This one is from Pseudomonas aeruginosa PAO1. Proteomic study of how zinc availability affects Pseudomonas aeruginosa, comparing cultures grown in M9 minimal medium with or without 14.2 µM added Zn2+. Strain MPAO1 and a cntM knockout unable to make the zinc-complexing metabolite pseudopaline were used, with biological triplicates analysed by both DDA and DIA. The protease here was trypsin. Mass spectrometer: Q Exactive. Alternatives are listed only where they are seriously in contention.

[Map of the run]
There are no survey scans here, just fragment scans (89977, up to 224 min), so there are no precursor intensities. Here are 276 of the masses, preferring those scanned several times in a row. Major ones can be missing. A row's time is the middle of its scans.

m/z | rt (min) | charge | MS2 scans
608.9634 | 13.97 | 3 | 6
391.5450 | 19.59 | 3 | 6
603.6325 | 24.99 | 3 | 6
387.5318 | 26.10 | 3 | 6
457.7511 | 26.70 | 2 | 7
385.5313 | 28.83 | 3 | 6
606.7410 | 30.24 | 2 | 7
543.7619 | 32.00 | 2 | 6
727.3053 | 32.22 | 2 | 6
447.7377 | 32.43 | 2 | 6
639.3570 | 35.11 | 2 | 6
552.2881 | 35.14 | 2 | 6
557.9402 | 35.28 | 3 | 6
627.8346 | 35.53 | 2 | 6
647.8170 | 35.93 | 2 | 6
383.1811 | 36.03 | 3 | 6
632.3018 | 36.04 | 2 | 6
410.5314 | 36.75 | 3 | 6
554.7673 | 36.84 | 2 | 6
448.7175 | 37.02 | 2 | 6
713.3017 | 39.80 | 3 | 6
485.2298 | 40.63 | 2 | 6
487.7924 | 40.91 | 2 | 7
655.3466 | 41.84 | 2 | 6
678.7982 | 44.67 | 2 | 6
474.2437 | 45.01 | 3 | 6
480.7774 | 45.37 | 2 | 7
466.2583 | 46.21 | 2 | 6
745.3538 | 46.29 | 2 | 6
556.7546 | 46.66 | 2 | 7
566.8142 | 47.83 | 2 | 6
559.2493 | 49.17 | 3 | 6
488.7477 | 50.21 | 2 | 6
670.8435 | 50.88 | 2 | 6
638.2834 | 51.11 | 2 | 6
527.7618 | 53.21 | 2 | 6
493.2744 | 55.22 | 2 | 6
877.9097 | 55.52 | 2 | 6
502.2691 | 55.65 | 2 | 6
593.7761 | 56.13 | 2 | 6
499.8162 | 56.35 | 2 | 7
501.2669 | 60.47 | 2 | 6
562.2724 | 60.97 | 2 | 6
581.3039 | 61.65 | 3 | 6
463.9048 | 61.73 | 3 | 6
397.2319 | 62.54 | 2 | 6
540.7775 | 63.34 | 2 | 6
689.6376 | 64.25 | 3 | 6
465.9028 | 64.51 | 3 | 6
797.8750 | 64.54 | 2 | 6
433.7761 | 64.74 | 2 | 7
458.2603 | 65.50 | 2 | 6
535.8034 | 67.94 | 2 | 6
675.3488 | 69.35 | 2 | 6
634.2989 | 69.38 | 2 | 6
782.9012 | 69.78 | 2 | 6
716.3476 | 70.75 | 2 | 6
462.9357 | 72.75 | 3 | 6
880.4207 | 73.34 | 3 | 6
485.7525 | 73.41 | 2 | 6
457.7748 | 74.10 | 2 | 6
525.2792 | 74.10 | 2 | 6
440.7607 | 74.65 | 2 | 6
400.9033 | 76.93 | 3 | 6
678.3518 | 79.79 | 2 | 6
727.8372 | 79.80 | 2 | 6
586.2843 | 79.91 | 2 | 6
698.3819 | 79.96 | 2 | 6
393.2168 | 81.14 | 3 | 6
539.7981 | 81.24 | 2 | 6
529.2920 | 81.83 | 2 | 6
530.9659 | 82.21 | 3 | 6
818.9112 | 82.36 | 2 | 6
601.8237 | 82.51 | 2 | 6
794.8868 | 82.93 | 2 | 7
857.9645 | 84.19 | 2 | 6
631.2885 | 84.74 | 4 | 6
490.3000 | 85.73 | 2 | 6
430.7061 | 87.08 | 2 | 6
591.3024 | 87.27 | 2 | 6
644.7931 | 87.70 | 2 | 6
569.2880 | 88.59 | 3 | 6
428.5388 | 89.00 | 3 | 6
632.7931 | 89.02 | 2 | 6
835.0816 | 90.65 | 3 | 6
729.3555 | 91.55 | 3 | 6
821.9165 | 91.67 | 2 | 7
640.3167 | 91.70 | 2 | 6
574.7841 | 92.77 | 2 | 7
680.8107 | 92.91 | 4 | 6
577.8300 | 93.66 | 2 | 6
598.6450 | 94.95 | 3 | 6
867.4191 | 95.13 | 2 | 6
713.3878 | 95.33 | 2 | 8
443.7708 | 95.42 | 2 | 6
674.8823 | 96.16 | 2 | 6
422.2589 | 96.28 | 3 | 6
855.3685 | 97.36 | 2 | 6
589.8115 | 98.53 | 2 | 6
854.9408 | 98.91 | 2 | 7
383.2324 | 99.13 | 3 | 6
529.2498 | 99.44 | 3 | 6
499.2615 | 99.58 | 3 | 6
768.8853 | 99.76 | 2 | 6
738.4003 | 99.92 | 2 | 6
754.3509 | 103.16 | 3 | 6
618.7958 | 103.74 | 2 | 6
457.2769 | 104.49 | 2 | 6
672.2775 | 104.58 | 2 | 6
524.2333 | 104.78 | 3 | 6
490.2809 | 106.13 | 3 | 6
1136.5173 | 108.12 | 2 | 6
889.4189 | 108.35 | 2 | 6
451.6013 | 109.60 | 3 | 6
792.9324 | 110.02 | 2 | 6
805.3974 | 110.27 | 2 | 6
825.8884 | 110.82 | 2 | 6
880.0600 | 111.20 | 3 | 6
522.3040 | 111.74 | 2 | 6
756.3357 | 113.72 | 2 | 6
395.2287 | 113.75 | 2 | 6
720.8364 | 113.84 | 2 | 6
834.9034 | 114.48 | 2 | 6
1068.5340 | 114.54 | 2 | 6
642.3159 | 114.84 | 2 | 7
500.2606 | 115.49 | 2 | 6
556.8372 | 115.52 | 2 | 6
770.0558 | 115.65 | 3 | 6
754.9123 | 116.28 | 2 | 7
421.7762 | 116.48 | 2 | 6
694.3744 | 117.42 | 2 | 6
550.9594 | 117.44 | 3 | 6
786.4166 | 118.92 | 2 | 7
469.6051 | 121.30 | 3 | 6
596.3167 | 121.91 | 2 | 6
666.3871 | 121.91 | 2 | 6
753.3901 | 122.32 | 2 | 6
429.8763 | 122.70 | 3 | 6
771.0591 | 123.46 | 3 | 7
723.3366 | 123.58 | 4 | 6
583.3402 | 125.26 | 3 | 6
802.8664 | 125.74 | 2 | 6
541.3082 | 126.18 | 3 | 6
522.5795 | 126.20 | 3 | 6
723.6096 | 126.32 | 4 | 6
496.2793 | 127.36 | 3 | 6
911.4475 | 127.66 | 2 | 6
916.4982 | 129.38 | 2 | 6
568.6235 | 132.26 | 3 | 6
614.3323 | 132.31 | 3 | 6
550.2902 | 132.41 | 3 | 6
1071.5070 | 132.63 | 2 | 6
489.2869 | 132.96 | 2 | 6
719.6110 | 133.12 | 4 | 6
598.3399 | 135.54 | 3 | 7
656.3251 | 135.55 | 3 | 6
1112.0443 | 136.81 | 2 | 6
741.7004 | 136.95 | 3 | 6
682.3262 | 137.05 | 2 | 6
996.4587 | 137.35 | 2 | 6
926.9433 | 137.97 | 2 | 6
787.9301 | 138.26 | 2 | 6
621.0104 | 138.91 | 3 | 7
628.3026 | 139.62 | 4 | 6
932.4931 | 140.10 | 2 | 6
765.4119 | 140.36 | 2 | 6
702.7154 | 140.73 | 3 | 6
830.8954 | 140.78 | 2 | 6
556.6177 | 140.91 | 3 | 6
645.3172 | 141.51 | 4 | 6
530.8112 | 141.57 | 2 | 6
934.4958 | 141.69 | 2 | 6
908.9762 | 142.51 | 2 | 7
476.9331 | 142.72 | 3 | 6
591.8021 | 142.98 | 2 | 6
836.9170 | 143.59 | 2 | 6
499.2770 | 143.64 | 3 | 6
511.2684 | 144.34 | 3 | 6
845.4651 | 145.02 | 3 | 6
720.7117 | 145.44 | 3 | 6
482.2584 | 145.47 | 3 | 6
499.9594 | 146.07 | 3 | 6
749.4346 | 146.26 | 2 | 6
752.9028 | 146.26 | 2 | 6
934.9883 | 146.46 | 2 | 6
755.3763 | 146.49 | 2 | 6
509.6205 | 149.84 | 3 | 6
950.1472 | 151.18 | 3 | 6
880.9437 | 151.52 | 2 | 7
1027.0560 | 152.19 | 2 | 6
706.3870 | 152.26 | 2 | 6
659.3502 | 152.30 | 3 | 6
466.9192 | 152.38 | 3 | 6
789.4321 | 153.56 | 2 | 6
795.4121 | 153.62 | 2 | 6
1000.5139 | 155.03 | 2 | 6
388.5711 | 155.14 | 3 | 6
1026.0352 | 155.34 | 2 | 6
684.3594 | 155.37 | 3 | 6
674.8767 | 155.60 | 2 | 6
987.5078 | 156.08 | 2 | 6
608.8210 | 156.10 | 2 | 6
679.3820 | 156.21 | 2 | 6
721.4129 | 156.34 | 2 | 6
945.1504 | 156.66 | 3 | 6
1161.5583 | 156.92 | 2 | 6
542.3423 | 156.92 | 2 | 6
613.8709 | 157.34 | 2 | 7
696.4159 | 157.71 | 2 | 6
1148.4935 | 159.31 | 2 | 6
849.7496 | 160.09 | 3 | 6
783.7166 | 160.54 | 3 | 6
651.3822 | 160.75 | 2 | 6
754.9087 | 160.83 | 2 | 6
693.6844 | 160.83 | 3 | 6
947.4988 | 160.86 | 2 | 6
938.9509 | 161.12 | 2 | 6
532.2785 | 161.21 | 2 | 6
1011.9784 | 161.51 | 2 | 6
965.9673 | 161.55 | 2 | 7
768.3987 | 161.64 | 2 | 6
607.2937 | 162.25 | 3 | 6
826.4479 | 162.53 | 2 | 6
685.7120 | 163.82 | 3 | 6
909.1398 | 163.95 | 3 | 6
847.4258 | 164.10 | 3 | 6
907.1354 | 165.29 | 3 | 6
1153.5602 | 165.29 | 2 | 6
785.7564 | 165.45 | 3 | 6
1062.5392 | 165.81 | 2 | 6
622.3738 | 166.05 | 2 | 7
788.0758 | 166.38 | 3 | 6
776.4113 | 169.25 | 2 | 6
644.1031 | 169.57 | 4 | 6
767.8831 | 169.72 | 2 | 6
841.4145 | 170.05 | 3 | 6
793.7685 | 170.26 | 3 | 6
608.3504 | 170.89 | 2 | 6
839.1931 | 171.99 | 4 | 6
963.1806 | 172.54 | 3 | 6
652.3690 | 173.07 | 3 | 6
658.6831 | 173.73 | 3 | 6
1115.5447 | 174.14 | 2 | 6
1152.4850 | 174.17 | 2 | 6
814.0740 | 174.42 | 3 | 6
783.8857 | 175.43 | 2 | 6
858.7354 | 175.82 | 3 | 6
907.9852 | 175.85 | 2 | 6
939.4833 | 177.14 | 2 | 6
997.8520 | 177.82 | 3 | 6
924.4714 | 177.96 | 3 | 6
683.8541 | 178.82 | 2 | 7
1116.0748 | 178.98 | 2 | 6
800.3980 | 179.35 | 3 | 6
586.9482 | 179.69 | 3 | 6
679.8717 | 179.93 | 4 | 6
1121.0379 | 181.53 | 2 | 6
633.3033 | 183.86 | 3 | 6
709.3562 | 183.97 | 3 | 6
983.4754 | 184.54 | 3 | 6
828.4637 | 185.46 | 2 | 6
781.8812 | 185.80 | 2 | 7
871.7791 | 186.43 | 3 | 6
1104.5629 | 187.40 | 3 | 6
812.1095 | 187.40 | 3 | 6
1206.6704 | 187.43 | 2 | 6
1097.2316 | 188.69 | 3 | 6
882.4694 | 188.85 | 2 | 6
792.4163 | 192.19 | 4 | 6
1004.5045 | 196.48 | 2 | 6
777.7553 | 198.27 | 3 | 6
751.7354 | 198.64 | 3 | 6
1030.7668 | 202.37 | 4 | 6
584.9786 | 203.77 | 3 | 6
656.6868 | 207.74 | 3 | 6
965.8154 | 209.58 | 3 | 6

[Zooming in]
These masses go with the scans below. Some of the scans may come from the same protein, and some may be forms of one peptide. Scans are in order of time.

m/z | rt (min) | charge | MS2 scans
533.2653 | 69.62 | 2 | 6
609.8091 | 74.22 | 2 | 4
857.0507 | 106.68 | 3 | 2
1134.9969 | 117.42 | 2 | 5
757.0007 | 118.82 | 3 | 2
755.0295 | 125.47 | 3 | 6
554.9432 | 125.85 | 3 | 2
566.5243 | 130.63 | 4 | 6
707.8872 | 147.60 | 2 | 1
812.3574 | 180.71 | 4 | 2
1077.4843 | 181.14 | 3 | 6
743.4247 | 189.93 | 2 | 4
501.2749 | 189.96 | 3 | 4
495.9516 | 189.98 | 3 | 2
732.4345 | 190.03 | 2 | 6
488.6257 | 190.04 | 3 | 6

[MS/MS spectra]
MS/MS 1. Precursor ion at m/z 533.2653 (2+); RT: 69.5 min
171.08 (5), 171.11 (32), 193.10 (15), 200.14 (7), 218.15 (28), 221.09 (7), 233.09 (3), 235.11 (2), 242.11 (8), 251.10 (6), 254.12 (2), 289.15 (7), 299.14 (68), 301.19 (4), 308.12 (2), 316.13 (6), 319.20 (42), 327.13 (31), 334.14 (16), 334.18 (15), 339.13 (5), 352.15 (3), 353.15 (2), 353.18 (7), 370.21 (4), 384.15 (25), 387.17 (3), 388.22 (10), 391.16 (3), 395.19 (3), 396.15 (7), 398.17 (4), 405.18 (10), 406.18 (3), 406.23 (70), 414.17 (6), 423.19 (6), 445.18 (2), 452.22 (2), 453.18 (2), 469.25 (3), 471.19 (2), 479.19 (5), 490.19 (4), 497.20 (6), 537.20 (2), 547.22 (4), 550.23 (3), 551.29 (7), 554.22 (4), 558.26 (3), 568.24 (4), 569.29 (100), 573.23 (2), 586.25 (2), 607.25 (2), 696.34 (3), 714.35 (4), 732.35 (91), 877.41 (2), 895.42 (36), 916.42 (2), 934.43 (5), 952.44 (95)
Explained peaks: y2 at 218.15; y3 at 319.20; y4 at 406.23; y5 at 569.29; y6 at 732.35; y7 at 895.42; y8 at 952.44; b2 at 171.11; b3 at 334.18; y2-H2O at 200.14; y3-H2O at 301.19; y4-H2O at 388.22; y5-H2O at 551.29; y6-H2O at 714.35; y7-H2O at 877.41; y8-H2O at 934.43; internal-GY-CO at 193.10; internal-GY at 221.09; internal-YS-H2O at 233.09; internal-YS at 251.10; internal-YY-CO at 299.14; internal-YY at 327.13; internal-YST-H2O at 334.14; internal-YST at 352.15; internal-GYY at 384.15; internal-YYS-H2O at 396.15; internal-YYS at 414.17; internal-YSTA at 423.19; internal-YYY at 490.19; internal-GYYY at 547.22
Shortlist:
1) LGYYYSTAK | 0.99
Source protein: Porin B (oprB, Q51485)

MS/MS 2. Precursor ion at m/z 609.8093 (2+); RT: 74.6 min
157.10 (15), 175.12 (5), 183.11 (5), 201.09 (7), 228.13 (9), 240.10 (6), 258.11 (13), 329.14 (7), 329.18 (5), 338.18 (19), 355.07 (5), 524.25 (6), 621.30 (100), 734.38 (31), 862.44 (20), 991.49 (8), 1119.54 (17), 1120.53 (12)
Explained peaks: y1 at 175.12; y2 at 338.18; y4 at 524.25; y5 at 621.30; y6 at 734.38; y7 at 862.44; y8 at 991.49; y10 at 1119.54; b2 at 157.10; b3 at 228.13; internal-AE at 201.09; internal-EQ-H2O at 240.10; internal-EQ at 258.11; internal-AEQ at 329.14
Shortlist:
1) VGAEQLPGEYR | 0.99
Source protein: Porin B (oprB, Q51485)

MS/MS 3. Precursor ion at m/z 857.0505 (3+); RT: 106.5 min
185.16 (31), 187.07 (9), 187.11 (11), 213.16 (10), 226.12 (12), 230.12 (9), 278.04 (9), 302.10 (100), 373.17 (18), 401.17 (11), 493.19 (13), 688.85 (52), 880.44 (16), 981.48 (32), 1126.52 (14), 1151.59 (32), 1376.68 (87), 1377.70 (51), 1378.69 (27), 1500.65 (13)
Explained peaks: y7 at 880.44; y8 at 981.48; y10 at 1151.59; y12 at 1376.68; y12²⁺ at 688.85; b2 at 187.07; b3 at 302.10; b4 at 401.17; a4 at 373.17; internal-QP at 226.12; internal-DDVY at 493.19
Shortlist:
1) ADDVYDDVDGQPQGLTGNDFK(cam)SR | 0.25
2) ADDVYDDVDGQPQGLTGND(cam)FKSR | 0.10
Too few site-determining ions to place the modification firmly.
Source protein: Porin B (oprB, Q51485), if the peptide is right

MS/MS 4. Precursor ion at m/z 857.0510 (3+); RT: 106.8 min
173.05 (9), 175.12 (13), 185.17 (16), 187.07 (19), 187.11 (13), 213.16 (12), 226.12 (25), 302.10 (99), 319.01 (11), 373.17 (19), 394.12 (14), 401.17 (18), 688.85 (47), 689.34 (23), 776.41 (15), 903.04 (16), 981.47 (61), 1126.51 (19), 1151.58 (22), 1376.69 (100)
Explained peaks: y1 at 175.12; y8 at 981.47; y10 at 1151.58; y12 at 1376.69; y12²⁺ at 688.85; b2 at 187.07; b3 at 302.10; b4 at 401.17; a4 at 373.17; internal-DG at 173.05; internal-QP at 226.12; internal-YDD at 394.12
Shortlist:
1) ADDVYDDVDGQPQGLTGNDFK(cam)SR | 0.25
2) ADDVYDDVDGQPQGLTGND(cam)FKSR | 0.10
Too few site-determining ions to place the modification firmly.
Source protein: Porin B (oprB, Q51485), if the peptide is right

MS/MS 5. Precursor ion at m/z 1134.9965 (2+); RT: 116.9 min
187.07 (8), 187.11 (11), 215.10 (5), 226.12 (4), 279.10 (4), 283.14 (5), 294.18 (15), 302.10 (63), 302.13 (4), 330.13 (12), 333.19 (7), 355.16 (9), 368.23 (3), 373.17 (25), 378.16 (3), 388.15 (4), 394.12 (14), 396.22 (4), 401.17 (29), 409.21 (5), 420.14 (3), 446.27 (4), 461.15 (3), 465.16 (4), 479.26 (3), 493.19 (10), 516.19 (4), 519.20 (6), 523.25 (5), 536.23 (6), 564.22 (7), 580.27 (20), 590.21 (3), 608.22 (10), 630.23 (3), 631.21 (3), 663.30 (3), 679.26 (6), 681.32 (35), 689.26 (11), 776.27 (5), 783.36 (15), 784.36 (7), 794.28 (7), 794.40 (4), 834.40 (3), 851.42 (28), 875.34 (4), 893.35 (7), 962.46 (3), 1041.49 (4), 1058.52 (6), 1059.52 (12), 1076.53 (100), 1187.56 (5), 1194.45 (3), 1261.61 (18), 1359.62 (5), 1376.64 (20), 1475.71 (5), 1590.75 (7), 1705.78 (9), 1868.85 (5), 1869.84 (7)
Explained peaks: y2 at 294.18; y3 at 409.21; y4 at 523.25; y5 at 580.27; y6 at 681.32; y7 at 794.40; y8 at 851.42; y10 at 1076.53; y12 at 1261.61; y13 at 1376.64; y14 at 1475.71; y15 at 1590.75; y16 at 1705.78; b2 at 187.07; b3 at 302.10; b4 at 401.17; b5 at 564.22; b6 at 679.26; b7 at 794.28; b8 at 893.35; y8-NH3 at 834.40; y9-NH3 at 962.46; y10-H2O at 1058.52; y10-NH3 at 1059.52; y11-NH3 at 1187.56; y13-NH3 at 1359.62; b7-H2O at 776.27; b8-H2O at 875.34; a4 at 373.17; a5 at 536.23; internal-DV-CO at 187.11; internal-DV at 215.10; internal-QP at 226.12; internal-YD at 279.10; internal-GQP at 283.14; internal-DDV at 330.13; internal-DVY at 378.16; internal-TGND at 388.15; internal-YDD at 394.12; internal-PQGL at 396.22; internal-DDVY at 493.19
Shortlist:
1) ADDVYDDVDGQPQGLTGNDFK | 0.99
Source protein: Porin B (oprB, Q51485)

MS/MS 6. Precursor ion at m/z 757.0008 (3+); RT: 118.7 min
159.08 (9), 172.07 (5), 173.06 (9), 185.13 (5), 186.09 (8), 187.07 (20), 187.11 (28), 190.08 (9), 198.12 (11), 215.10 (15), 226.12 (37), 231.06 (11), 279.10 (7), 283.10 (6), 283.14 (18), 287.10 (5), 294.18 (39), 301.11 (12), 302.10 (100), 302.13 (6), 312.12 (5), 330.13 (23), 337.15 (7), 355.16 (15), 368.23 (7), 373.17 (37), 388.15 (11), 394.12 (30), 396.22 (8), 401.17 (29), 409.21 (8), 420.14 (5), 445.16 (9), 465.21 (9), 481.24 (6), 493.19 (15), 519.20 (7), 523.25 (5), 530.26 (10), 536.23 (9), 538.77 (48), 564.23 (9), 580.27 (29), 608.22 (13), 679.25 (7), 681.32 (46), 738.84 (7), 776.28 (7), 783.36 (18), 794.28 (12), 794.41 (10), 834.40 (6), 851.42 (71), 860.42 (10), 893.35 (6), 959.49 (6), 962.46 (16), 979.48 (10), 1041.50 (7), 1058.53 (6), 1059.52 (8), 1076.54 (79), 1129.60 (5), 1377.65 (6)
The same neutral mass as scan 5, in a different charge state, but 2 min later. The peaks in common include that scan's y2, y3, y4, y5, y6, y7, y8 and y10.
Explained peaks: y2 at 294.18; y3 at 409.21; y4 at 523.25; y5 at 580.27; y6 at 681.32; y7 at 794.41; y8 at 851.42; y9 at 979.48; y10 at 1076.54; y10²⁺ at 538.77; b2 at 187.07; b3 at 302.10; b4 at 401.17; b5 at 564.23; b6 at 679.25; b7 at 794.28; b8 at 893.35; y8-NH3 at 834.40; y9-NH3 at 962.46; y9-H2O²⁺ at 481.24; y10-H2O at 1058.53; y10-NH3 at 1059.52; y10-NH3²⁺ at 530.26; b7-H2O at 776.28; a2 at 159.08; a4 at 373.17; a5 at 536.23; internal-GN at 172.07; internal-DG at 173.06; internal-GQ at 186.09; internal-DV-CO at 187.11; internal-QP-CO at 198.12; internal-DV at 215.10; internal-QP at 226.12; internal-DD at 231.06; internal-YD at 279.10; internal-GQP at 283.14; internal-GND at 287.10; internal-DGQ at 301.11; internal-DDV at 330.13; internal-TGND at 388.15; internal-YDD at 394.12; internal-PQGL at 396.22; internal-DDVD at 445.16; internal-DDVY at 493.19
Shortlist:
1) ADDVYDDVDGQPQGLTGNDFK | 0.99
Source protein: Porin B (oprB, Q51485)

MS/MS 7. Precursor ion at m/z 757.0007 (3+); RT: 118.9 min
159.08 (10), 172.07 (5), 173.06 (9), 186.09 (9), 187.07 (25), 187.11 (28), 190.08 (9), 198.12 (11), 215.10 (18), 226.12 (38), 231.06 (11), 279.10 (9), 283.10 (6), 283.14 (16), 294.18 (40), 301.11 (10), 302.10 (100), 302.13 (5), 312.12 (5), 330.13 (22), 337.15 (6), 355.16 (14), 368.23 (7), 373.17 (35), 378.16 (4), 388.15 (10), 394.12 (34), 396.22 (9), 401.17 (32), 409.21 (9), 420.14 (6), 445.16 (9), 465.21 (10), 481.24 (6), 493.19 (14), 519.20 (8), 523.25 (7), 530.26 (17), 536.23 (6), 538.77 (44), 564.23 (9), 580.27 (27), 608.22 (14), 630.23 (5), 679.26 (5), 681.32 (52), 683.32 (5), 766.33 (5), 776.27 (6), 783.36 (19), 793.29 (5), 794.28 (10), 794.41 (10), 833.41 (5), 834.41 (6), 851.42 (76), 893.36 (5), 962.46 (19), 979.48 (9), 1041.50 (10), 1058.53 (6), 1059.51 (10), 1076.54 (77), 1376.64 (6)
Same precursor as scan 6 and at about the same time. Shared peaks include that scan's y4, y5, y6, y7, y8, y9, y10 and y10²⁺.
Explained peaks: y2 at 294.18; y3 at 409.21; y4 at 523.25; y5 at 580.27; y6 at 681.32; y7 at 794.41; y8 at 851.42; y9 at 979.48; y10 at 1076.54; y10²⁺ at 538.77; y13 at 1376.64; b2 at 187.07; b3 at 302.10; b4 at 401.17; b5 at 564.23; b6 at 679.26; b7 at 794.28; b8 at 893.36; y8-H2O at 833.41; y8-NH3 at 834.41; y9-NH3 at 962.46; y9-H2O²⁺ at 481.24; y10-H2O at 1058.53; y10-NH3 at 1059.51; y10-NH3²⁺ at 530.26; b7-H2O at 776.27; a2 at 159.08; a4 at 373.17; a5 at 536.23; internal-GN at 172.07; internal-DG at 173.06; internal-GQ at 186.09; internal-DV-CO at 187.11; internal-QP-CO at 198.12; internal-DV at 215.10; internal-QP at 226.12; internal-DD at 231.06; internal-YD at 279.10; internal-GQP at 283.14; internal-DGQ at 301.11; internal-DDV at 330.13; internal-DVY at 378.16; internal-TGND at 388.15; internal-YDD at 394.12; internal-PQGL at 396.22; internal-DDVD at 445.16; internal-DDVY at 493.19
Shortlist:
1) ADDVYDDVDGQPQGLTGNDFK | 0.99
Source protein: Porin B (oprB, Q51485)

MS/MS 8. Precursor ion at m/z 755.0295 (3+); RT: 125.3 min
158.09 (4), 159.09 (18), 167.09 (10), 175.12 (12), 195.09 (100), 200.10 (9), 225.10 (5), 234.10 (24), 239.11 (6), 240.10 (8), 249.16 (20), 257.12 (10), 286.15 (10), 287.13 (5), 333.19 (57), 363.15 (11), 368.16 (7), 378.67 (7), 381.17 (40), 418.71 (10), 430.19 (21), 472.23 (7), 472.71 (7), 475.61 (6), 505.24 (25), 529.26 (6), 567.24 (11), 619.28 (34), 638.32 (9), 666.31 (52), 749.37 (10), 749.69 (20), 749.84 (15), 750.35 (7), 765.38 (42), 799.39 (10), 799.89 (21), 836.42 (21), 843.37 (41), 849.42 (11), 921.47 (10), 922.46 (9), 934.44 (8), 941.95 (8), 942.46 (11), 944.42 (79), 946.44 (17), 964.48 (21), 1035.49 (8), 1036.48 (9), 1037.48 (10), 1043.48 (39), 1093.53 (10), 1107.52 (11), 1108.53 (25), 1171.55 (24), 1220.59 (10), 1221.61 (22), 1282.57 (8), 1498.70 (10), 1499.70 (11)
Explained peaks: y1 at 175.12; y3 at 333.19; y5 at 505.24; y6 at 619.28; y7²⁺ at 378.67; y8 at 843.37; y9 at 944.42; y9²⁺ at 472.71; y10 at 1043.48; y11 at 1171.55; y14 at 1498.70; y15²⁺ at 799.39; y17²⁺ at 941.95; b2 at 195.09; b3 at 381.17; b4 at 567.24; b5 at 666.31; b6 at 765.38; b7 at 836.42; b7²⁺ at 418.71; b8 at 964.48; b10 at 1220.59; y1-NH3 at 158.09; y12-NH3 at 1282.57; b3-H2O at 363.15; a2 at 167.09; a5 at 638.32; internal-AQ at 200.10; internal-SH at 225.10; internal-QQ at 257.12; internal-WV at 286.15; internal-GWW at 430.19; internal-WWV at 472.23; internal-GWWV at 529.26; Imm-W at 159.09; y17²⁺ 13C at 942.46; y14 13C at 1499.70
Shortlist:
1) HGWWVVAQQQVTSHNGDASR | 0.99
Source protein: Porin B (oprB, Q51485)

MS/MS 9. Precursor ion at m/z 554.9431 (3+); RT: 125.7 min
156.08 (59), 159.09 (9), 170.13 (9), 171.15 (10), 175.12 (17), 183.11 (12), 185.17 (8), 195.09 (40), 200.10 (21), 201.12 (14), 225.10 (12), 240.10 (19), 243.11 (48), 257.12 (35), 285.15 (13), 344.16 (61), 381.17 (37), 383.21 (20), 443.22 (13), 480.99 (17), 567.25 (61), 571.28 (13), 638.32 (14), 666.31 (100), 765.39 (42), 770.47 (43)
Compared with scan 8, this peptide measures about 600.26 Da lighter. The peaks in common include that scan's b2, b3, b4, b5 and b6. Shifted by that mass: scan 8's y8 to 243.11 (y2 here), y9 to 344.16 (y3 here), y10 to 443.22 (y4 here), y11 to 571.28 (y5 here).
Explained peaks: y1 at 156.08; y2 at 243.11; y3 at 344.16; y4 at 443.22; y5 at 571.28; b2 at 195.09; b3 at 381.17; b4 at 567.25; b5 at 666.31; b6 at 765.39; y2-H2O at 225.10; a5 at 638.32; internal-VT-H2O at 183.11; internal-AQ at 200.10; internal-VT at 201.12; internal-QQ at 257.12; Imm-W at 159.09
Shortlist:
1) HGWWVVAQQQVTSH | 0.98
Source protein: Porin B (oprB, Q51485)

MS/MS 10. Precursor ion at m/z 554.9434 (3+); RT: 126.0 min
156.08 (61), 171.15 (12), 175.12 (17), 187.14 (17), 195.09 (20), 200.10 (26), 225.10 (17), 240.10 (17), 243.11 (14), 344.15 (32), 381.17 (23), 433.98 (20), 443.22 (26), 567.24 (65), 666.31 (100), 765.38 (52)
The same precursor as scan 9 and at about the same time. The peaks in common include that scan's b3, b4, b5, b6, y1, y2, y3 and y4.
Explained peaks: y1 at 156.08; y2 at 243.11; y3 at 344.15; y4 at 443.22; b2 at 195.09; b3 at 381.17; b4 at 567.24; b5 at 666.31; b6 at 765.38; y2-H2O at 225.10; internal-AQ at 200.10
Shortlist:
1) HGWWVVAQQQVTSH | 0.99
Source protein: Porin B (oprB, Q51485)

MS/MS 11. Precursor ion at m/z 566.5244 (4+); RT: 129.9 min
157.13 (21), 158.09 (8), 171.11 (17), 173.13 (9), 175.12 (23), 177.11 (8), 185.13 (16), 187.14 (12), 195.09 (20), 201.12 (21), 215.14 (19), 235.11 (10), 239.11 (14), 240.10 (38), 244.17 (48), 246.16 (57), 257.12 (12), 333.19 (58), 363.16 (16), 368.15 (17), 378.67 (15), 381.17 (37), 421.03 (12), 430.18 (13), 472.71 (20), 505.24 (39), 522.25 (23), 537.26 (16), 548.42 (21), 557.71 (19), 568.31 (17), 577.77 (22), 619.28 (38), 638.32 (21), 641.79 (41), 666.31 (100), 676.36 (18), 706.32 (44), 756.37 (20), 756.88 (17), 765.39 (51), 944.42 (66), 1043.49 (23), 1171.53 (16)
Same neutral mass as scan 8, in a different charge state, but 5 min later. Recurring here: scan 8's y3, y5, y6, y7²⁺, y9, y9²⁺, y10 and y11.
Explained peaks: y1 at 175.12; y3 at 333.19; y5 at 505.24; y6 at 619.28; y7²⁺ at 378.67; y9 at 944.42; y9²⁺ at 472.71; y10 at 1043.49; y10²⁺ at 522.25; y11 at 1171.53; b2 at 195.09; b3 at 381.17; b5 at 666.31; b6 at 765.39; y1-NH3 at 158.09; y11-NH3²⁺ at 577.77; y12-NH3²⁺ at 641.79; b3-H2O at 363.16; a5 at 638.32; internal-VA at 171.11; internal-VT-CO at 173.13; internal-VT at 201.12; internal-QQ at 257.12; internal-GWW at 430.18
Shortlist:
1) HGWWVVAQQQVTSHNGDASR | 0.99
Source protein: Porin B (oprB, Q51485)

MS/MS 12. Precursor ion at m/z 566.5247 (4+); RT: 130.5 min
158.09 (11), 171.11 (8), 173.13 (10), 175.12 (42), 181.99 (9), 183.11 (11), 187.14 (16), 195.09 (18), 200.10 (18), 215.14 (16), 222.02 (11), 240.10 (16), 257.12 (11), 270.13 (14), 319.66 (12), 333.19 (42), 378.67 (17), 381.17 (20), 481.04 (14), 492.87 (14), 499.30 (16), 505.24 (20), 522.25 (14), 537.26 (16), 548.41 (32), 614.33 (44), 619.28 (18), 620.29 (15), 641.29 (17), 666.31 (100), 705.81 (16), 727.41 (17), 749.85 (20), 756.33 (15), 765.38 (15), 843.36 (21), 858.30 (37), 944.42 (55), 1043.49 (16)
Same precursor as scan 11. Recurring here: scan 11's y1, y3, y5, y6, y7²⁺, y9, y10 and y10²⁺.
Explained peaks: y1 at 175.12; y3 at 333.19; y5 at 505.24; y6 at 619.28; y7 at 756.33; y7²⁺ at 378.67; y8 at 843.36; y9 at 944.42; y10 at 1043.49; y10²⁺ at 522.25; y14²⁺ at 749.85; b2 at 195.09; b3 at 381.17; b5 at 666.31; b6 at 765.38; y1-NH3 at 158.09; internal-VA at 171.11; internal-AQ at 200.10
Shortlist:
1) HGWWVVAQQQVTSHNGDASR | 0.99
Source protein: Porin B (oprB, Q51485)

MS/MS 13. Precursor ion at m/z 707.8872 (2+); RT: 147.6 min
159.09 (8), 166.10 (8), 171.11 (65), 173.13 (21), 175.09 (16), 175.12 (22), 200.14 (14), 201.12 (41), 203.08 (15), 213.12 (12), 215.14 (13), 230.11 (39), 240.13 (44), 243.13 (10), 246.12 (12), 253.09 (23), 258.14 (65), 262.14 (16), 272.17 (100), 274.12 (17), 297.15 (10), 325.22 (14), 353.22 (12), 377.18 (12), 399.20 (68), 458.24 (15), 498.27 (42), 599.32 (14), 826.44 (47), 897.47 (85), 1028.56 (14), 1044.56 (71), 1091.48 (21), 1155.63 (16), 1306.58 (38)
Explained peaks: y2 at 262.14; y3 at 399.20; y4 at 498.27; y5 at 599.32; y7 at 826.44; y8 at 897.47; y9 at 1044.56; b2 at 171.11; b3 at 258.14; b3-H2O at 240.13; b4-H2O at 353.22; internal-LS-CO at 173.13; internal-LS at 201.12; internal-LT at 215.14; internal-HD at 253.09
Shortlist:
1) GLSLFANLTVHDK | 0.99
Source protein: Porin B (oprB, Q51485)

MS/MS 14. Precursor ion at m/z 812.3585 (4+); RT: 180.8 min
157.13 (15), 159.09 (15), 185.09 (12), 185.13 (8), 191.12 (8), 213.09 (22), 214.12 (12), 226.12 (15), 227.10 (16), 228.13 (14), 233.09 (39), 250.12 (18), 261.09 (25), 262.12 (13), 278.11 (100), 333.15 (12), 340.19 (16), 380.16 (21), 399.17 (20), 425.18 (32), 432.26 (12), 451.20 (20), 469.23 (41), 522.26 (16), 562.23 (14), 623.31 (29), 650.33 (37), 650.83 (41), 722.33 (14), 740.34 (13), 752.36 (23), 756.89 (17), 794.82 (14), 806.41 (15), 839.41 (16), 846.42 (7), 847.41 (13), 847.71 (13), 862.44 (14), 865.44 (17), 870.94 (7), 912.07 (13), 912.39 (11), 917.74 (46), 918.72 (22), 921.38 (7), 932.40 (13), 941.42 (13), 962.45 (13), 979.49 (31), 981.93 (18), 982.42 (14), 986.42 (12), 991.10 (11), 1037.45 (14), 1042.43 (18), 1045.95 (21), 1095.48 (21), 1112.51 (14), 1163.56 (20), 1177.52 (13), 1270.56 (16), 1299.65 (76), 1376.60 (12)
Explained peaks: y5 at 522.26; y6 at 623.31; y7 at 752.36; y8 at 865.44; y9 at 979.49; y11 at 1163.56; y17²⁺ at 932.40; y18²⁺ at 981.93; y19²⁺ at 1045.95; y20²⁺ at 1095.48; b2 at 278.11; b3 at 425.18; y9-NH3 at 962.45; y19-NH3²⁺ at 1037.45; b2-NH3 at 261.09; a2 at 250.12; internal-VGA at 228.13; internal-NFA at 333.15; internal-PDW at 399.17; internal-PDWY at 562.23; Imm-W at 159.09
Shortlist:
1) YNFAPDWYVQVGAYEQNPSNLETGNGFK, carrying a calcium ion in place of two protons (+37.947 Da) at an undetermined site | 0.40
Source protein: Porin B (oprB, Q51485), if the peptide is right

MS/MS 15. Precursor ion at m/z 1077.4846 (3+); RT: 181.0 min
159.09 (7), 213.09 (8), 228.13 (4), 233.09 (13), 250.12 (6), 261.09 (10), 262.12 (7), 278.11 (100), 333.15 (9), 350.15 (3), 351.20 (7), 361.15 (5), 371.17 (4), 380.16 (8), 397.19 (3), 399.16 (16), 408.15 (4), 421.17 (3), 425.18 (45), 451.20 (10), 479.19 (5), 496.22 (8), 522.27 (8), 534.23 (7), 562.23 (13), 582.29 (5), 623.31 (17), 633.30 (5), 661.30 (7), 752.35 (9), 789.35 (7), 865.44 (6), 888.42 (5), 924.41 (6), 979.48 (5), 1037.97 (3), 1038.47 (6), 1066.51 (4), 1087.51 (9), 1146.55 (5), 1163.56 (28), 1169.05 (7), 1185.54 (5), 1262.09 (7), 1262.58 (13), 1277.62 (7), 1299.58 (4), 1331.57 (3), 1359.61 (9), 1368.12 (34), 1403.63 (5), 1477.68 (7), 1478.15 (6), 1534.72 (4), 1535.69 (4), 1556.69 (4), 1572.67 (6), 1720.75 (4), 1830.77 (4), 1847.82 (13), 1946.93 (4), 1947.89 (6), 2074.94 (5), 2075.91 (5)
Explained peaks: y3 at 351.20; y5 at 522.27; y6 at 623.31; y7 at 752.35; y8 at 865.44; y9 at 979.48; y10 at 1066.51; y11 at 1163.56; y11²⁺ at 582.29; y12 at 1277.62; y14 at 1556.69; y17 at 1847.82; y17²⁺ at 924.41; y19 at 2074.94; y19²⁺ at 1037.97; y20²⁺ at 1087.51; y21²⁺ at 1169.05; y22²⁺ at 1262.09; y24²⁺ at 1368.12; y25²⁺ at 1403.63; b2 at 278.11; b3 at 425.18; b4 at 496.22; y11-NH3 at 1146.55; y17-NH3 at 1830.77; y24-NH3²⁺ at 1359.61; b2-NH3 at 261.09; b3-NH3 at 408.15; b4-NH3 at 479.19; a2 at 250.12; a3 at 397.19; internal-PD at 213.09; internal-VQ at 228.13; internal-NF at 262.12; internal-NFA at 333.15; internal-WY at 350.15; internal-PDW at 399.16; internal-PDWY at 562.23; internal-PDWYV at 661.30; internal-PDWYVQ at 789.35; Imm-W at 159.09; y19²⁺ 13C at 1038.47; y22²⁺ 13C at 1262.58
Shortlist:
1) YNFAPDWYVQVGAYEQNPSNLETGNGFK + a sodium ion in place of a proton (+21.982 Da) (site open) | 0.90
Source protein: Porin B (oprB, Q51485)

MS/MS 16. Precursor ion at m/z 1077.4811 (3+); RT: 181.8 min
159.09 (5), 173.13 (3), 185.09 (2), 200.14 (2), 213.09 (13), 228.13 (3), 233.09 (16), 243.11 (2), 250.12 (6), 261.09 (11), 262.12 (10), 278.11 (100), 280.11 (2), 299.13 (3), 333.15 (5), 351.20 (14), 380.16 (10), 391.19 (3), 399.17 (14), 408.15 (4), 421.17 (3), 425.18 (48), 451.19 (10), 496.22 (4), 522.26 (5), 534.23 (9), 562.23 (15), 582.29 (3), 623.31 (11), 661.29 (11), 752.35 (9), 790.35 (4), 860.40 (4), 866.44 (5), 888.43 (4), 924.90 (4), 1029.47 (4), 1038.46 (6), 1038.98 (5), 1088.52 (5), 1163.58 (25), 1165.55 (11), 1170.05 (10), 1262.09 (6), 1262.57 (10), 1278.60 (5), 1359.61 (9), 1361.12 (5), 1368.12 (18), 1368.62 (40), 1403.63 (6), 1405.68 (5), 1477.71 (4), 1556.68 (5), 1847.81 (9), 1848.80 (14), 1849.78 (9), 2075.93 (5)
Explained peaks: y3 at 351.20; y5 at 522.26; y6 at 623.31; y7 at 752.35; y11 at 1163.58; y11²⁺ at 582.29; y13 at 1405.68; y14 at 1556.68; y17 at 1847.81; y22²⁺ at 1262.09; y24²⁺ at 1368.12; y25²⁺ at 1403.63; b2 at 278.11; b3 at 425.18; b4 at 496.22; y19-NH3²⁺ at 1029.47; y24-NH3²⁺ at 1359.61; b2-NH3 at 261.09; b3-NH3 at 408.15; a2 at 250.12; internal-PS at 185.09; internal-VQ-CO at 200.14; internal-PD at 213.09; internal-VQ at 228.13; internal-QN at 243.11; internal-NF at 262.12; internal-NPS at 299.13; internal-NFA at 333.15; internal-YVQ at 391.19; internal-PDW at 399.17; internal-PDWY at 562.23; Imm-W at 159.09; y24²⁺ 13C at 1368.62; y17 13C at 1848.80
Shortlist:
1) YNFAPDWYVQVGAYEQNPSNLETGNGFK, carrying a sodium ion in place of a proton (+21.982 Da) at an undetermined site | 0.40
Source protein: Porin B (oprB, Q51485), if the peptide is right

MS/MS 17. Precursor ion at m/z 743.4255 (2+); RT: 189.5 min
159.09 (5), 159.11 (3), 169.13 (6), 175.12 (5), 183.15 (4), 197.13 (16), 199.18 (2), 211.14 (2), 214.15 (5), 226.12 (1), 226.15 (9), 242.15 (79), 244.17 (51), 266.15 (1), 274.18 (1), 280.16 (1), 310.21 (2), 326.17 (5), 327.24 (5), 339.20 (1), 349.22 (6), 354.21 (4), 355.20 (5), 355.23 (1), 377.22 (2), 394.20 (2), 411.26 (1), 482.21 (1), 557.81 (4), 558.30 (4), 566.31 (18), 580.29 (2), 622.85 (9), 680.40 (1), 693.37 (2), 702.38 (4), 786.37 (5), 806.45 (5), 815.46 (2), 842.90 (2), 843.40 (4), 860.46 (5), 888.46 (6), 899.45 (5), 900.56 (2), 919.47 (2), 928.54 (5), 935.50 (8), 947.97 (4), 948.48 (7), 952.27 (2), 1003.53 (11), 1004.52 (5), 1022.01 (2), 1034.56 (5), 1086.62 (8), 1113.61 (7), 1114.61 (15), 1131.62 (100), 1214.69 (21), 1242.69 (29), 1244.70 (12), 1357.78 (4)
Explained peaks: y2 at 244.17; y4 at 558.30; y7 at 935.50; y8 at 1034.56; y9 at 1131.62; y9²⁺ at 566.31; y10 at 1244.70; y10²⁺ at 622.85; y11 at 1357.78; b3 at 242.15; b4 at 355.23; b7 at 702.38; b8 at 815.46; b9 at 928.54; b10 at 1114.61; b11 at 1242.69; y2-H2O at 226.15; y3-H2O at 354.21; y3-NH3 at 355.20; y9-H2O at 1113.61; y9-NH3²⁺ at 557.81; a3 at 214.15; a4 at 327.24; a11 at 1214.69; internal-PV-CO at 169.13; internal-LP-CO at 183.15; internal-PV at 197.13; internal-LP at 211.14; internal-QP at 226.12; internal-LPV at 310.21; Imm-W at 159.09
Shortlist:
1) GALLPVELIWQPK + a sodium ion in place of a proton (+21.982 Da) (site open) | 0.90
Source protein: Porin B (oprB, Q51485)

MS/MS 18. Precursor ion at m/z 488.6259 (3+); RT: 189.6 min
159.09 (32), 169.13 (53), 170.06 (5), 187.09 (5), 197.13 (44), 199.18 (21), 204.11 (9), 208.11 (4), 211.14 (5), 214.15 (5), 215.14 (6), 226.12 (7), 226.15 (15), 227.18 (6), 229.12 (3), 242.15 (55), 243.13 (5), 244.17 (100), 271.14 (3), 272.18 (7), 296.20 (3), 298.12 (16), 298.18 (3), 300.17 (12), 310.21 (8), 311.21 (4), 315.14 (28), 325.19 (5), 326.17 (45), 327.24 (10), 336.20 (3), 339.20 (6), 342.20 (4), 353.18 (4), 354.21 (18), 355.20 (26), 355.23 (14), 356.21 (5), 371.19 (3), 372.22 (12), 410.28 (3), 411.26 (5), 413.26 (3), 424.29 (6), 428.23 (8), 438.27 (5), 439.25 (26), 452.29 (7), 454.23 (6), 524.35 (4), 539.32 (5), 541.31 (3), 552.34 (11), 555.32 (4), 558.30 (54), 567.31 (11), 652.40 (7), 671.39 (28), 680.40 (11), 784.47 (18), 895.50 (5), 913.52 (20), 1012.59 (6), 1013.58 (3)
Against scan 17, the neutral mass is about 21.98 Da lighter. Shared peaks include scan 17's b3, b4, y2 and y4. Moved by the same mass, divided by the ion's charge: scan 17's b7 to 680.40, y7 to 913.52, y8 to 1012.59, y9²⁺ to 555.32.
Explained peaks: y2 at 244.17; y3 at 372.22; y4 at 558.30; y5 at 671.39; y5²⁺ at 336.20; y6 at 784.47; y7 at 913.52; y8 at 1012.59; y9²⁺ at 555.32; b3 at 242.15; b4 at 355.23; b5 at 452.29; b7 at 680.40; y2-H2O at 226.15; y3-H2O at 354.21; y3-NH3 at 355.20; y4-NH3²⁺ at 271.14; y7-H2O at 895.50; a3 at 214.15; a4 at 327.24; a5 at 424.29; a7 at 652.40; internal-PV-CO at 169.13; internal-PV at 197.13; internal-LL-CO at 199.18; internal-LP at 211.14; internal-QP at 226.12; internal-LL at 227.18; internal-VE at 229.12; internal-IW-CO at 272.18; internal-IW at 300.17; internal-LPV at 310.21; internal-WQ at 315.14; internal-PVE at 326.17; internal-VEL at 342.20; internal-LIW at 413.26; internal-IWQ at 428.23; internal-LPVE at 439.25; internal-LIWQ at 541.31; internal-PVELI at 552.34; Imm-W at 159.09
Shortlist:
1) GALLPVELIWQPK | 0.99
Source protein: Porin B (oprB, Q51485)

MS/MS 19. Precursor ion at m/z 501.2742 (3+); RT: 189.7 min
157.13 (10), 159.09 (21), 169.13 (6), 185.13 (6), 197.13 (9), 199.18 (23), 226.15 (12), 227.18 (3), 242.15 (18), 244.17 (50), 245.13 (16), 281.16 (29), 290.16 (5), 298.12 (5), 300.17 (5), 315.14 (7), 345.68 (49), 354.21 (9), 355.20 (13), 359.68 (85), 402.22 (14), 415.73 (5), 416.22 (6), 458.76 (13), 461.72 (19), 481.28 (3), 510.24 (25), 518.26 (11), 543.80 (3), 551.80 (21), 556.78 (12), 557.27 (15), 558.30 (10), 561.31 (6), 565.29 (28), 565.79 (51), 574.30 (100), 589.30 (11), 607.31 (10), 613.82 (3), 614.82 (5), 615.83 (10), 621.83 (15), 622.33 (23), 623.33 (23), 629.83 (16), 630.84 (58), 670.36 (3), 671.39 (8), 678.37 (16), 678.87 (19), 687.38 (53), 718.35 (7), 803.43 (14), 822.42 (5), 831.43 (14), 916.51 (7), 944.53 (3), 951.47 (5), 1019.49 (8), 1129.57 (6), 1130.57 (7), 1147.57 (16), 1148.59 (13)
Relative to scan 18, the neutral mass is about 37.94 Da heavier. Recurring here: that scan's b3, y2, y4 and y5. Moved by the same mass, divided by the ion's charge: that scan's b7 to 718.35, y7 to 951.47, y9²⁺ to 574.30.
Explained peaks: y2 at 244.17; y4 at 558.30; y5 at 671.39; y7 at 951.47; y9 at 1147.57; y9²⁺ at 574.30; y10²⁺ at 630.84; y11²⁺ at 687.38; b3 at 242.15; b7 at 718.35; b8 at 831.43; b9 at 944.53; b10 at 1130.57; y2-H2O at 226.15; y3-H2O at 354.21; y3-NH3 at 355.20; y9-H2O at 1129.57; y9-H2O²⁺ at 565.29; y9-NH3²⁺ at 565.79; y10-H2O²⁺ at 621.83; y10-NH3²⁺ at 622.33; y11-H2O²⁺ at 678.37; y11-NH3²⁺ at 678.87; a8 at 803.43; internal-AL-CO at 157.13; internal-PV-CO at 169.13; internal-AL at 185.13; internal-PV at 197.13; internal-LL-CO at 199.18; internal-LL at 227.18; internal-IW at 300.17; internal-WQ at 315.14; Imm-W at 159.09
Shortlist:
1) GALLPVELIWQPK with a calcium ion in place of two protons (+37.947 Da) (unlocalised) | 0.90
Source protein: Porin B (oprB, Q51485)

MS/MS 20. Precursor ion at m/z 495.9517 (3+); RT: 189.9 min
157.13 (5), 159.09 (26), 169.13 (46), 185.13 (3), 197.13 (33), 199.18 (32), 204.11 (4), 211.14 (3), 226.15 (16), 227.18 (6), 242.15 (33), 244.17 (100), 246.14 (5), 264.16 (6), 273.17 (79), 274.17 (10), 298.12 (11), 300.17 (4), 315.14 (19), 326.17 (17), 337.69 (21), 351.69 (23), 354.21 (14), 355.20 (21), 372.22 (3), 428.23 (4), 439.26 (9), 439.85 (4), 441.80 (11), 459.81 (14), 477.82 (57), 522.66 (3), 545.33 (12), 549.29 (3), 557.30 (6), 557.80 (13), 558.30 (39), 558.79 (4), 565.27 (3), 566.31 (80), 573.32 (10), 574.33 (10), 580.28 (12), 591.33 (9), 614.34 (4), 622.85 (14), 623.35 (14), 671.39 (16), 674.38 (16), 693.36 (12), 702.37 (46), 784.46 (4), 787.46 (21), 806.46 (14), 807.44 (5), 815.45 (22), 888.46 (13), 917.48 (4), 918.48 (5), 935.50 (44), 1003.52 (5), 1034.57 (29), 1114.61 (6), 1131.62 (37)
The same neutral mass as scan 17, in a different charge state and at about the same time. The peaks in common include that scan's b8, y2, y4, y7, y8, y9, y9²⁺ and y10²⁺.
Explained peaks: y2 at 244.17; y3 at 372.22; y4 at 558.30; y5 at 671.39; y6 at 784.46; y7 at 935.50; y8 at 1034.57; y9 at 1131.62; y9²⁺ at 566.31; y10²⁺ at 622.85; b3 at 242.15; b7 at 702.37; b8 at 815.45; y2-H2O at 226.15; y3-H2O at 354.21; y3-NH3 at 355.20; y7-H2O at 917.48; y7-NH3 at 918.48; y9-H2O²⁺ at 557.30; y9-NH3²⁺ at 557.80; y10-NH3²⁺ at 614.34; a7 at 674.38; internal-AL-CO at 157.13; internal-PV-CO at 169.13; internal-AL at 185.13; internal-PV at 197.13; internal-LL-CO at 199.18; internal-LP at 211.14; internal-LL at 227.18; internal-IW at 300.17; internal-WQ at 315.14; Imm-W at 159.09; y10²⁺ 13C at 623.35
Shortlist:
1) GALLPVELIWQPK with a sodium ion in place of a proton (+21.982 Da) (unlocalised) | 0.90
Source protein: Porin B (oprB, Q51485)

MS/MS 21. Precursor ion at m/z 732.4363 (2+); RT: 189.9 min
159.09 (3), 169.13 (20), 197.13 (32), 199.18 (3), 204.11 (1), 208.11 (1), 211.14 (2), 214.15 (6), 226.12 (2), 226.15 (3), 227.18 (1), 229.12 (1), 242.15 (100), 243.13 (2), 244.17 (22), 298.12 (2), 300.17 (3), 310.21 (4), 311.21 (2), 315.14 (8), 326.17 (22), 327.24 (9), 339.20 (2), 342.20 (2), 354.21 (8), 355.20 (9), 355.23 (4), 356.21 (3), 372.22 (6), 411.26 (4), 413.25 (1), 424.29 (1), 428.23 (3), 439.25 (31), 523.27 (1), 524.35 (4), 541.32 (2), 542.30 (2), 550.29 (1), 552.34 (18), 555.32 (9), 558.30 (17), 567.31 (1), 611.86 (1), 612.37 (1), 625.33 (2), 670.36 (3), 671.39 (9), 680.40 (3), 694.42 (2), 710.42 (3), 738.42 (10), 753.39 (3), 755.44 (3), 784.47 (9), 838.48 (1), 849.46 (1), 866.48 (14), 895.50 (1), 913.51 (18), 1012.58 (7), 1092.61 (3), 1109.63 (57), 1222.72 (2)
Same neutral mass as scan 18, at another charge and at about the same time. Shared peaks include scan 18's y2, y3, y4, y5, y6, y7, y8 and y9²⁺.
Explained peaks: y2 at 244.17; y3 at 372.22; y4 at 558.30; y5 at 671.39; y6 at 784.47; y7 at 913.51; y8 at 1012.58; y9 at 1109.63; y9²⁺ at 555.32; y10 at 1222.72; y10²⁺ at 611.86; b3 at 242.15; b4 at 355.23; b7 at 680.40; y2-H2O at 226.15; y3-H2O at 354.21; y3-NH3 at 355.20; y7-H2O at 895.50; y9-NH3 at 1092.61; a3 at 214.15; a4 at 327.24; internal-PV-CO at 169.13; internal-PV at 197.13; internal-LL-CO at 199.18; internal-LP at 211.14; internal-QP at 226.12; internal-LL at 227.18; internal-VE at 229.12; internal-EL at 243.13; internal-IW at 300.17; internal-LPV at 310.21; internal-WQ at 315.14; internal-PVE at 326.17; internal-VEL at 342.20; internal-ELI at 356.21; internal-LIW at 413.25; internal-IWQ at 428.23; internal-LPVE at 439.25; internal-ELIW at 542.30; internal-PVELI at 552.34; internal-PVELIW at 738.42; Imm-W at 159.09; y10²⁺ 13C at 612.37
Shortlist:
1) GALLPVELIWQPK | 0.99
Source protein: Porin B (oprB, Q51485)

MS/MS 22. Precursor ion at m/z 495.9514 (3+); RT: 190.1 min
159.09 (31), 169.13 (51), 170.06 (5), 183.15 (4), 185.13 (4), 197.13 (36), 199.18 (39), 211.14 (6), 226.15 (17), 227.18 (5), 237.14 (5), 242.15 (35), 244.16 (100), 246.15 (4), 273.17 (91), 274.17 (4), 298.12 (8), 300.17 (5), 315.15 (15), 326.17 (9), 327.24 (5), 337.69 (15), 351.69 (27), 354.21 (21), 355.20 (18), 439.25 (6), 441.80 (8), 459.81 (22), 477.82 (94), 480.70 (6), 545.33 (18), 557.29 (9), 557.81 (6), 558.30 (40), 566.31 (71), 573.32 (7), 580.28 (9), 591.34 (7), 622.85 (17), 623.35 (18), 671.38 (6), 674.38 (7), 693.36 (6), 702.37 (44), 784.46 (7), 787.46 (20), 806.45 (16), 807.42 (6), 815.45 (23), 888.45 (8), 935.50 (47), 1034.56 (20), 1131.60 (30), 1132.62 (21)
The same precursor as scan 20 and at about the same time. The peaks in common include that scan's y4, y5, y6, y7, y8, y9, y9²⁺ and y10²⁺.
Explained peaks: y2 at 244.16; y4 at 558.30; y5 at 671.38; y6 at 784.46; y7 at 935.50; y8 at 1034.56; y9 at 1131.60; y9²⁺ at 566.31; y10²⁺ at 622.85; b3 at 242.15; b7 at 702.37; b8 at 815.45; y2-H2O at 226.15; y3-H2O at 354.21; y3-NH3 at 355.20; y9-H2O²⁺ at 557.29; y9-NH3²⁺ at 557.81; a7 at 674.38; internal-PV-CO at 169.13; internal-LP-CO at 183.15; internal-AL at 185.13; internal-PV at 197.13; internal-LL-CO at 199.18; internal-LP at 211.14; internal-LL at 227.18; internal-IW at 300.17; Imm-W at 159.09; y10²⁺ 13C at 623.35
Shortlist:
1) GALLPVELIWQPK with a sodium ion in place of a proton (+21.982 Da); the site is not settled | 0.90
Source protein: Porin B (oprB, Q51485)

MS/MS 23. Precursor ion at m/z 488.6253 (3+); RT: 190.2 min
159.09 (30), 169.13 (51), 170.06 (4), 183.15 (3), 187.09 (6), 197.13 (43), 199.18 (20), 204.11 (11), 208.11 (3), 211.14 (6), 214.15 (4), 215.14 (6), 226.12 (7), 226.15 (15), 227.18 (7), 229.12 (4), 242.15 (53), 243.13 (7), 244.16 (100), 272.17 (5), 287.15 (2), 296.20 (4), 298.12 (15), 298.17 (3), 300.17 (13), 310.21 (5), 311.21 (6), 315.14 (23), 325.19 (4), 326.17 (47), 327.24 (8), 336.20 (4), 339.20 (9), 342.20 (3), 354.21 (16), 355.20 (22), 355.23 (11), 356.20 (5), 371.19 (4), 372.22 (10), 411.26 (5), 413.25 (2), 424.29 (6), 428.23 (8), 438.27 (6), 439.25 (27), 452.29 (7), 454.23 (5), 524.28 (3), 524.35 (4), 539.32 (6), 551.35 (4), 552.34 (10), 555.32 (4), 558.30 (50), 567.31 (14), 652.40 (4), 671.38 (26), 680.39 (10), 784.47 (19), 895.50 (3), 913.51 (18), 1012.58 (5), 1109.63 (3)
Same precursor as scan 18. Shared peaks include that scan's y3, y4, y5, y5²⁺, y6, y7, y8 and y9²⁺.
Explained peaks: y2 at 244.16; y3 at 372.22; y4 at 558.30; y5 at 671.38; y5²⁺ at 336.20; y6 at 784.47; y7 at 913.51; y8 at 1012.58; y9 at 1109.63; y9²⁺ at 555.32; b3 at 242.15; b4 at 355.23; b5 at 452.29; b6 at 551.35; b7 at 680.39; y2-H2O at 226.15; y3-H2O at 354.21; y3-NH3 at 355.20; y7-H2O at 895.50; a3 at 214.15; a4 at 327.24; a5 at 424.29; a7 at 652.40; internal-PV-CO at 169.13; internal-LP-CO at 183.15; internal-PV at 197.13; internal-LL-CO at 199.18; internal-LP at 211.14; internal-EL-CO at 215.14; internal-QP at 226.12; internal-LL at 227.18; internal-VE at 229.12; internal-EL at 243.13; internal-IW-CO at 272.17; internal-WQ-CO at 287.15; internal-IW at 300.17; internal-LPV at 310.21; internal-WQ at 315.14; internal-PVE at 326.17; internal-VEL at 342.20; internal-LIW at 413.25; internal-IWQ at 428.23; internal-LPVE at 439.25; internal-PVELI at 552.34; Imm-W at 159.09
Shortlist:
1) GALLPVELIWQPK | 0.99
Source protein: Porin B (oprB, Q51485)

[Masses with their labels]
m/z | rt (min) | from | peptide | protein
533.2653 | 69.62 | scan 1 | LGYYYSTAK | oprB
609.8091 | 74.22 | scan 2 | VGAEQLPGEYR | oprB
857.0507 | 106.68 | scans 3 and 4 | ADDVYDDVDGQPQGLTGNDFK(cam)SR (only a guess) | oprB, if the peptide is right
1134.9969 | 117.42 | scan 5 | ADDVYDDVDGQPQGLTGNDFK | oprB
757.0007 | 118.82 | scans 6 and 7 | ADDVYDDVDGQPQGLTGNDFK | oprB
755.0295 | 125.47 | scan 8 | HGWWVVAQQQVTSHNGDASR | oprB
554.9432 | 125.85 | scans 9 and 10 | HGWWVVAQQQVTSH | oprB
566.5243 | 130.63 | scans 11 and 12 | HGWWVVAQQQVTSHNGDASR | oprB
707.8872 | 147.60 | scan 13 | GLSLFANLTVHDK | oprB
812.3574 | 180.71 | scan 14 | YNFAPDWYVQVGAYEQNPSNLETGNGFK with a calcium ion in place of two protons (+37.947 Da) (unlocalised) (only a guess) | oprB, if the peptide is right
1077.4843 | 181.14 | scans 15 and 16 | YNFAPDWYVQVGAYEQNPSNLETGNGFK and a sodium ion in place of a proton (+21.982 Da), position not fixed by the fragments | oprB
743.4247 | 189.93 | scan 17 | GALLPVELIWQPK + a sodium ion in place of a proton (+21.982 Da) (site open) | oprB
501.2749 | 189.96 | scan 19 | GALLPVELIWQPK plus a calcium ion in place of two protons (+37.947 Da), site not determined | oprB
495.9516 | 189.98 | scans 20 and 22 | GALLPVELIWQPK + a sodium ion in place of a proton (+21.982 Da) (site open) | oprB
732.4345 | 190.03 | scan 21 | GALLPVELIWQPK | oprB
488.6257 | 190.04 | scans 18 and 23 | GALLPVELIWQPK | oprB

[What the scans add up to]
- Scans 1, 2, 5, 6, 7, 8, 9, 10, 11, 12, 13, 15, 17, 18, 19, 20, 21, 22 and 23: 8 peptides of Porin B (oprB, Q51485). These scans cover residues 213-240, 248-301 and 307-339 of its 454 residues. Scans 3, 4, 14 and 16 may belong here too.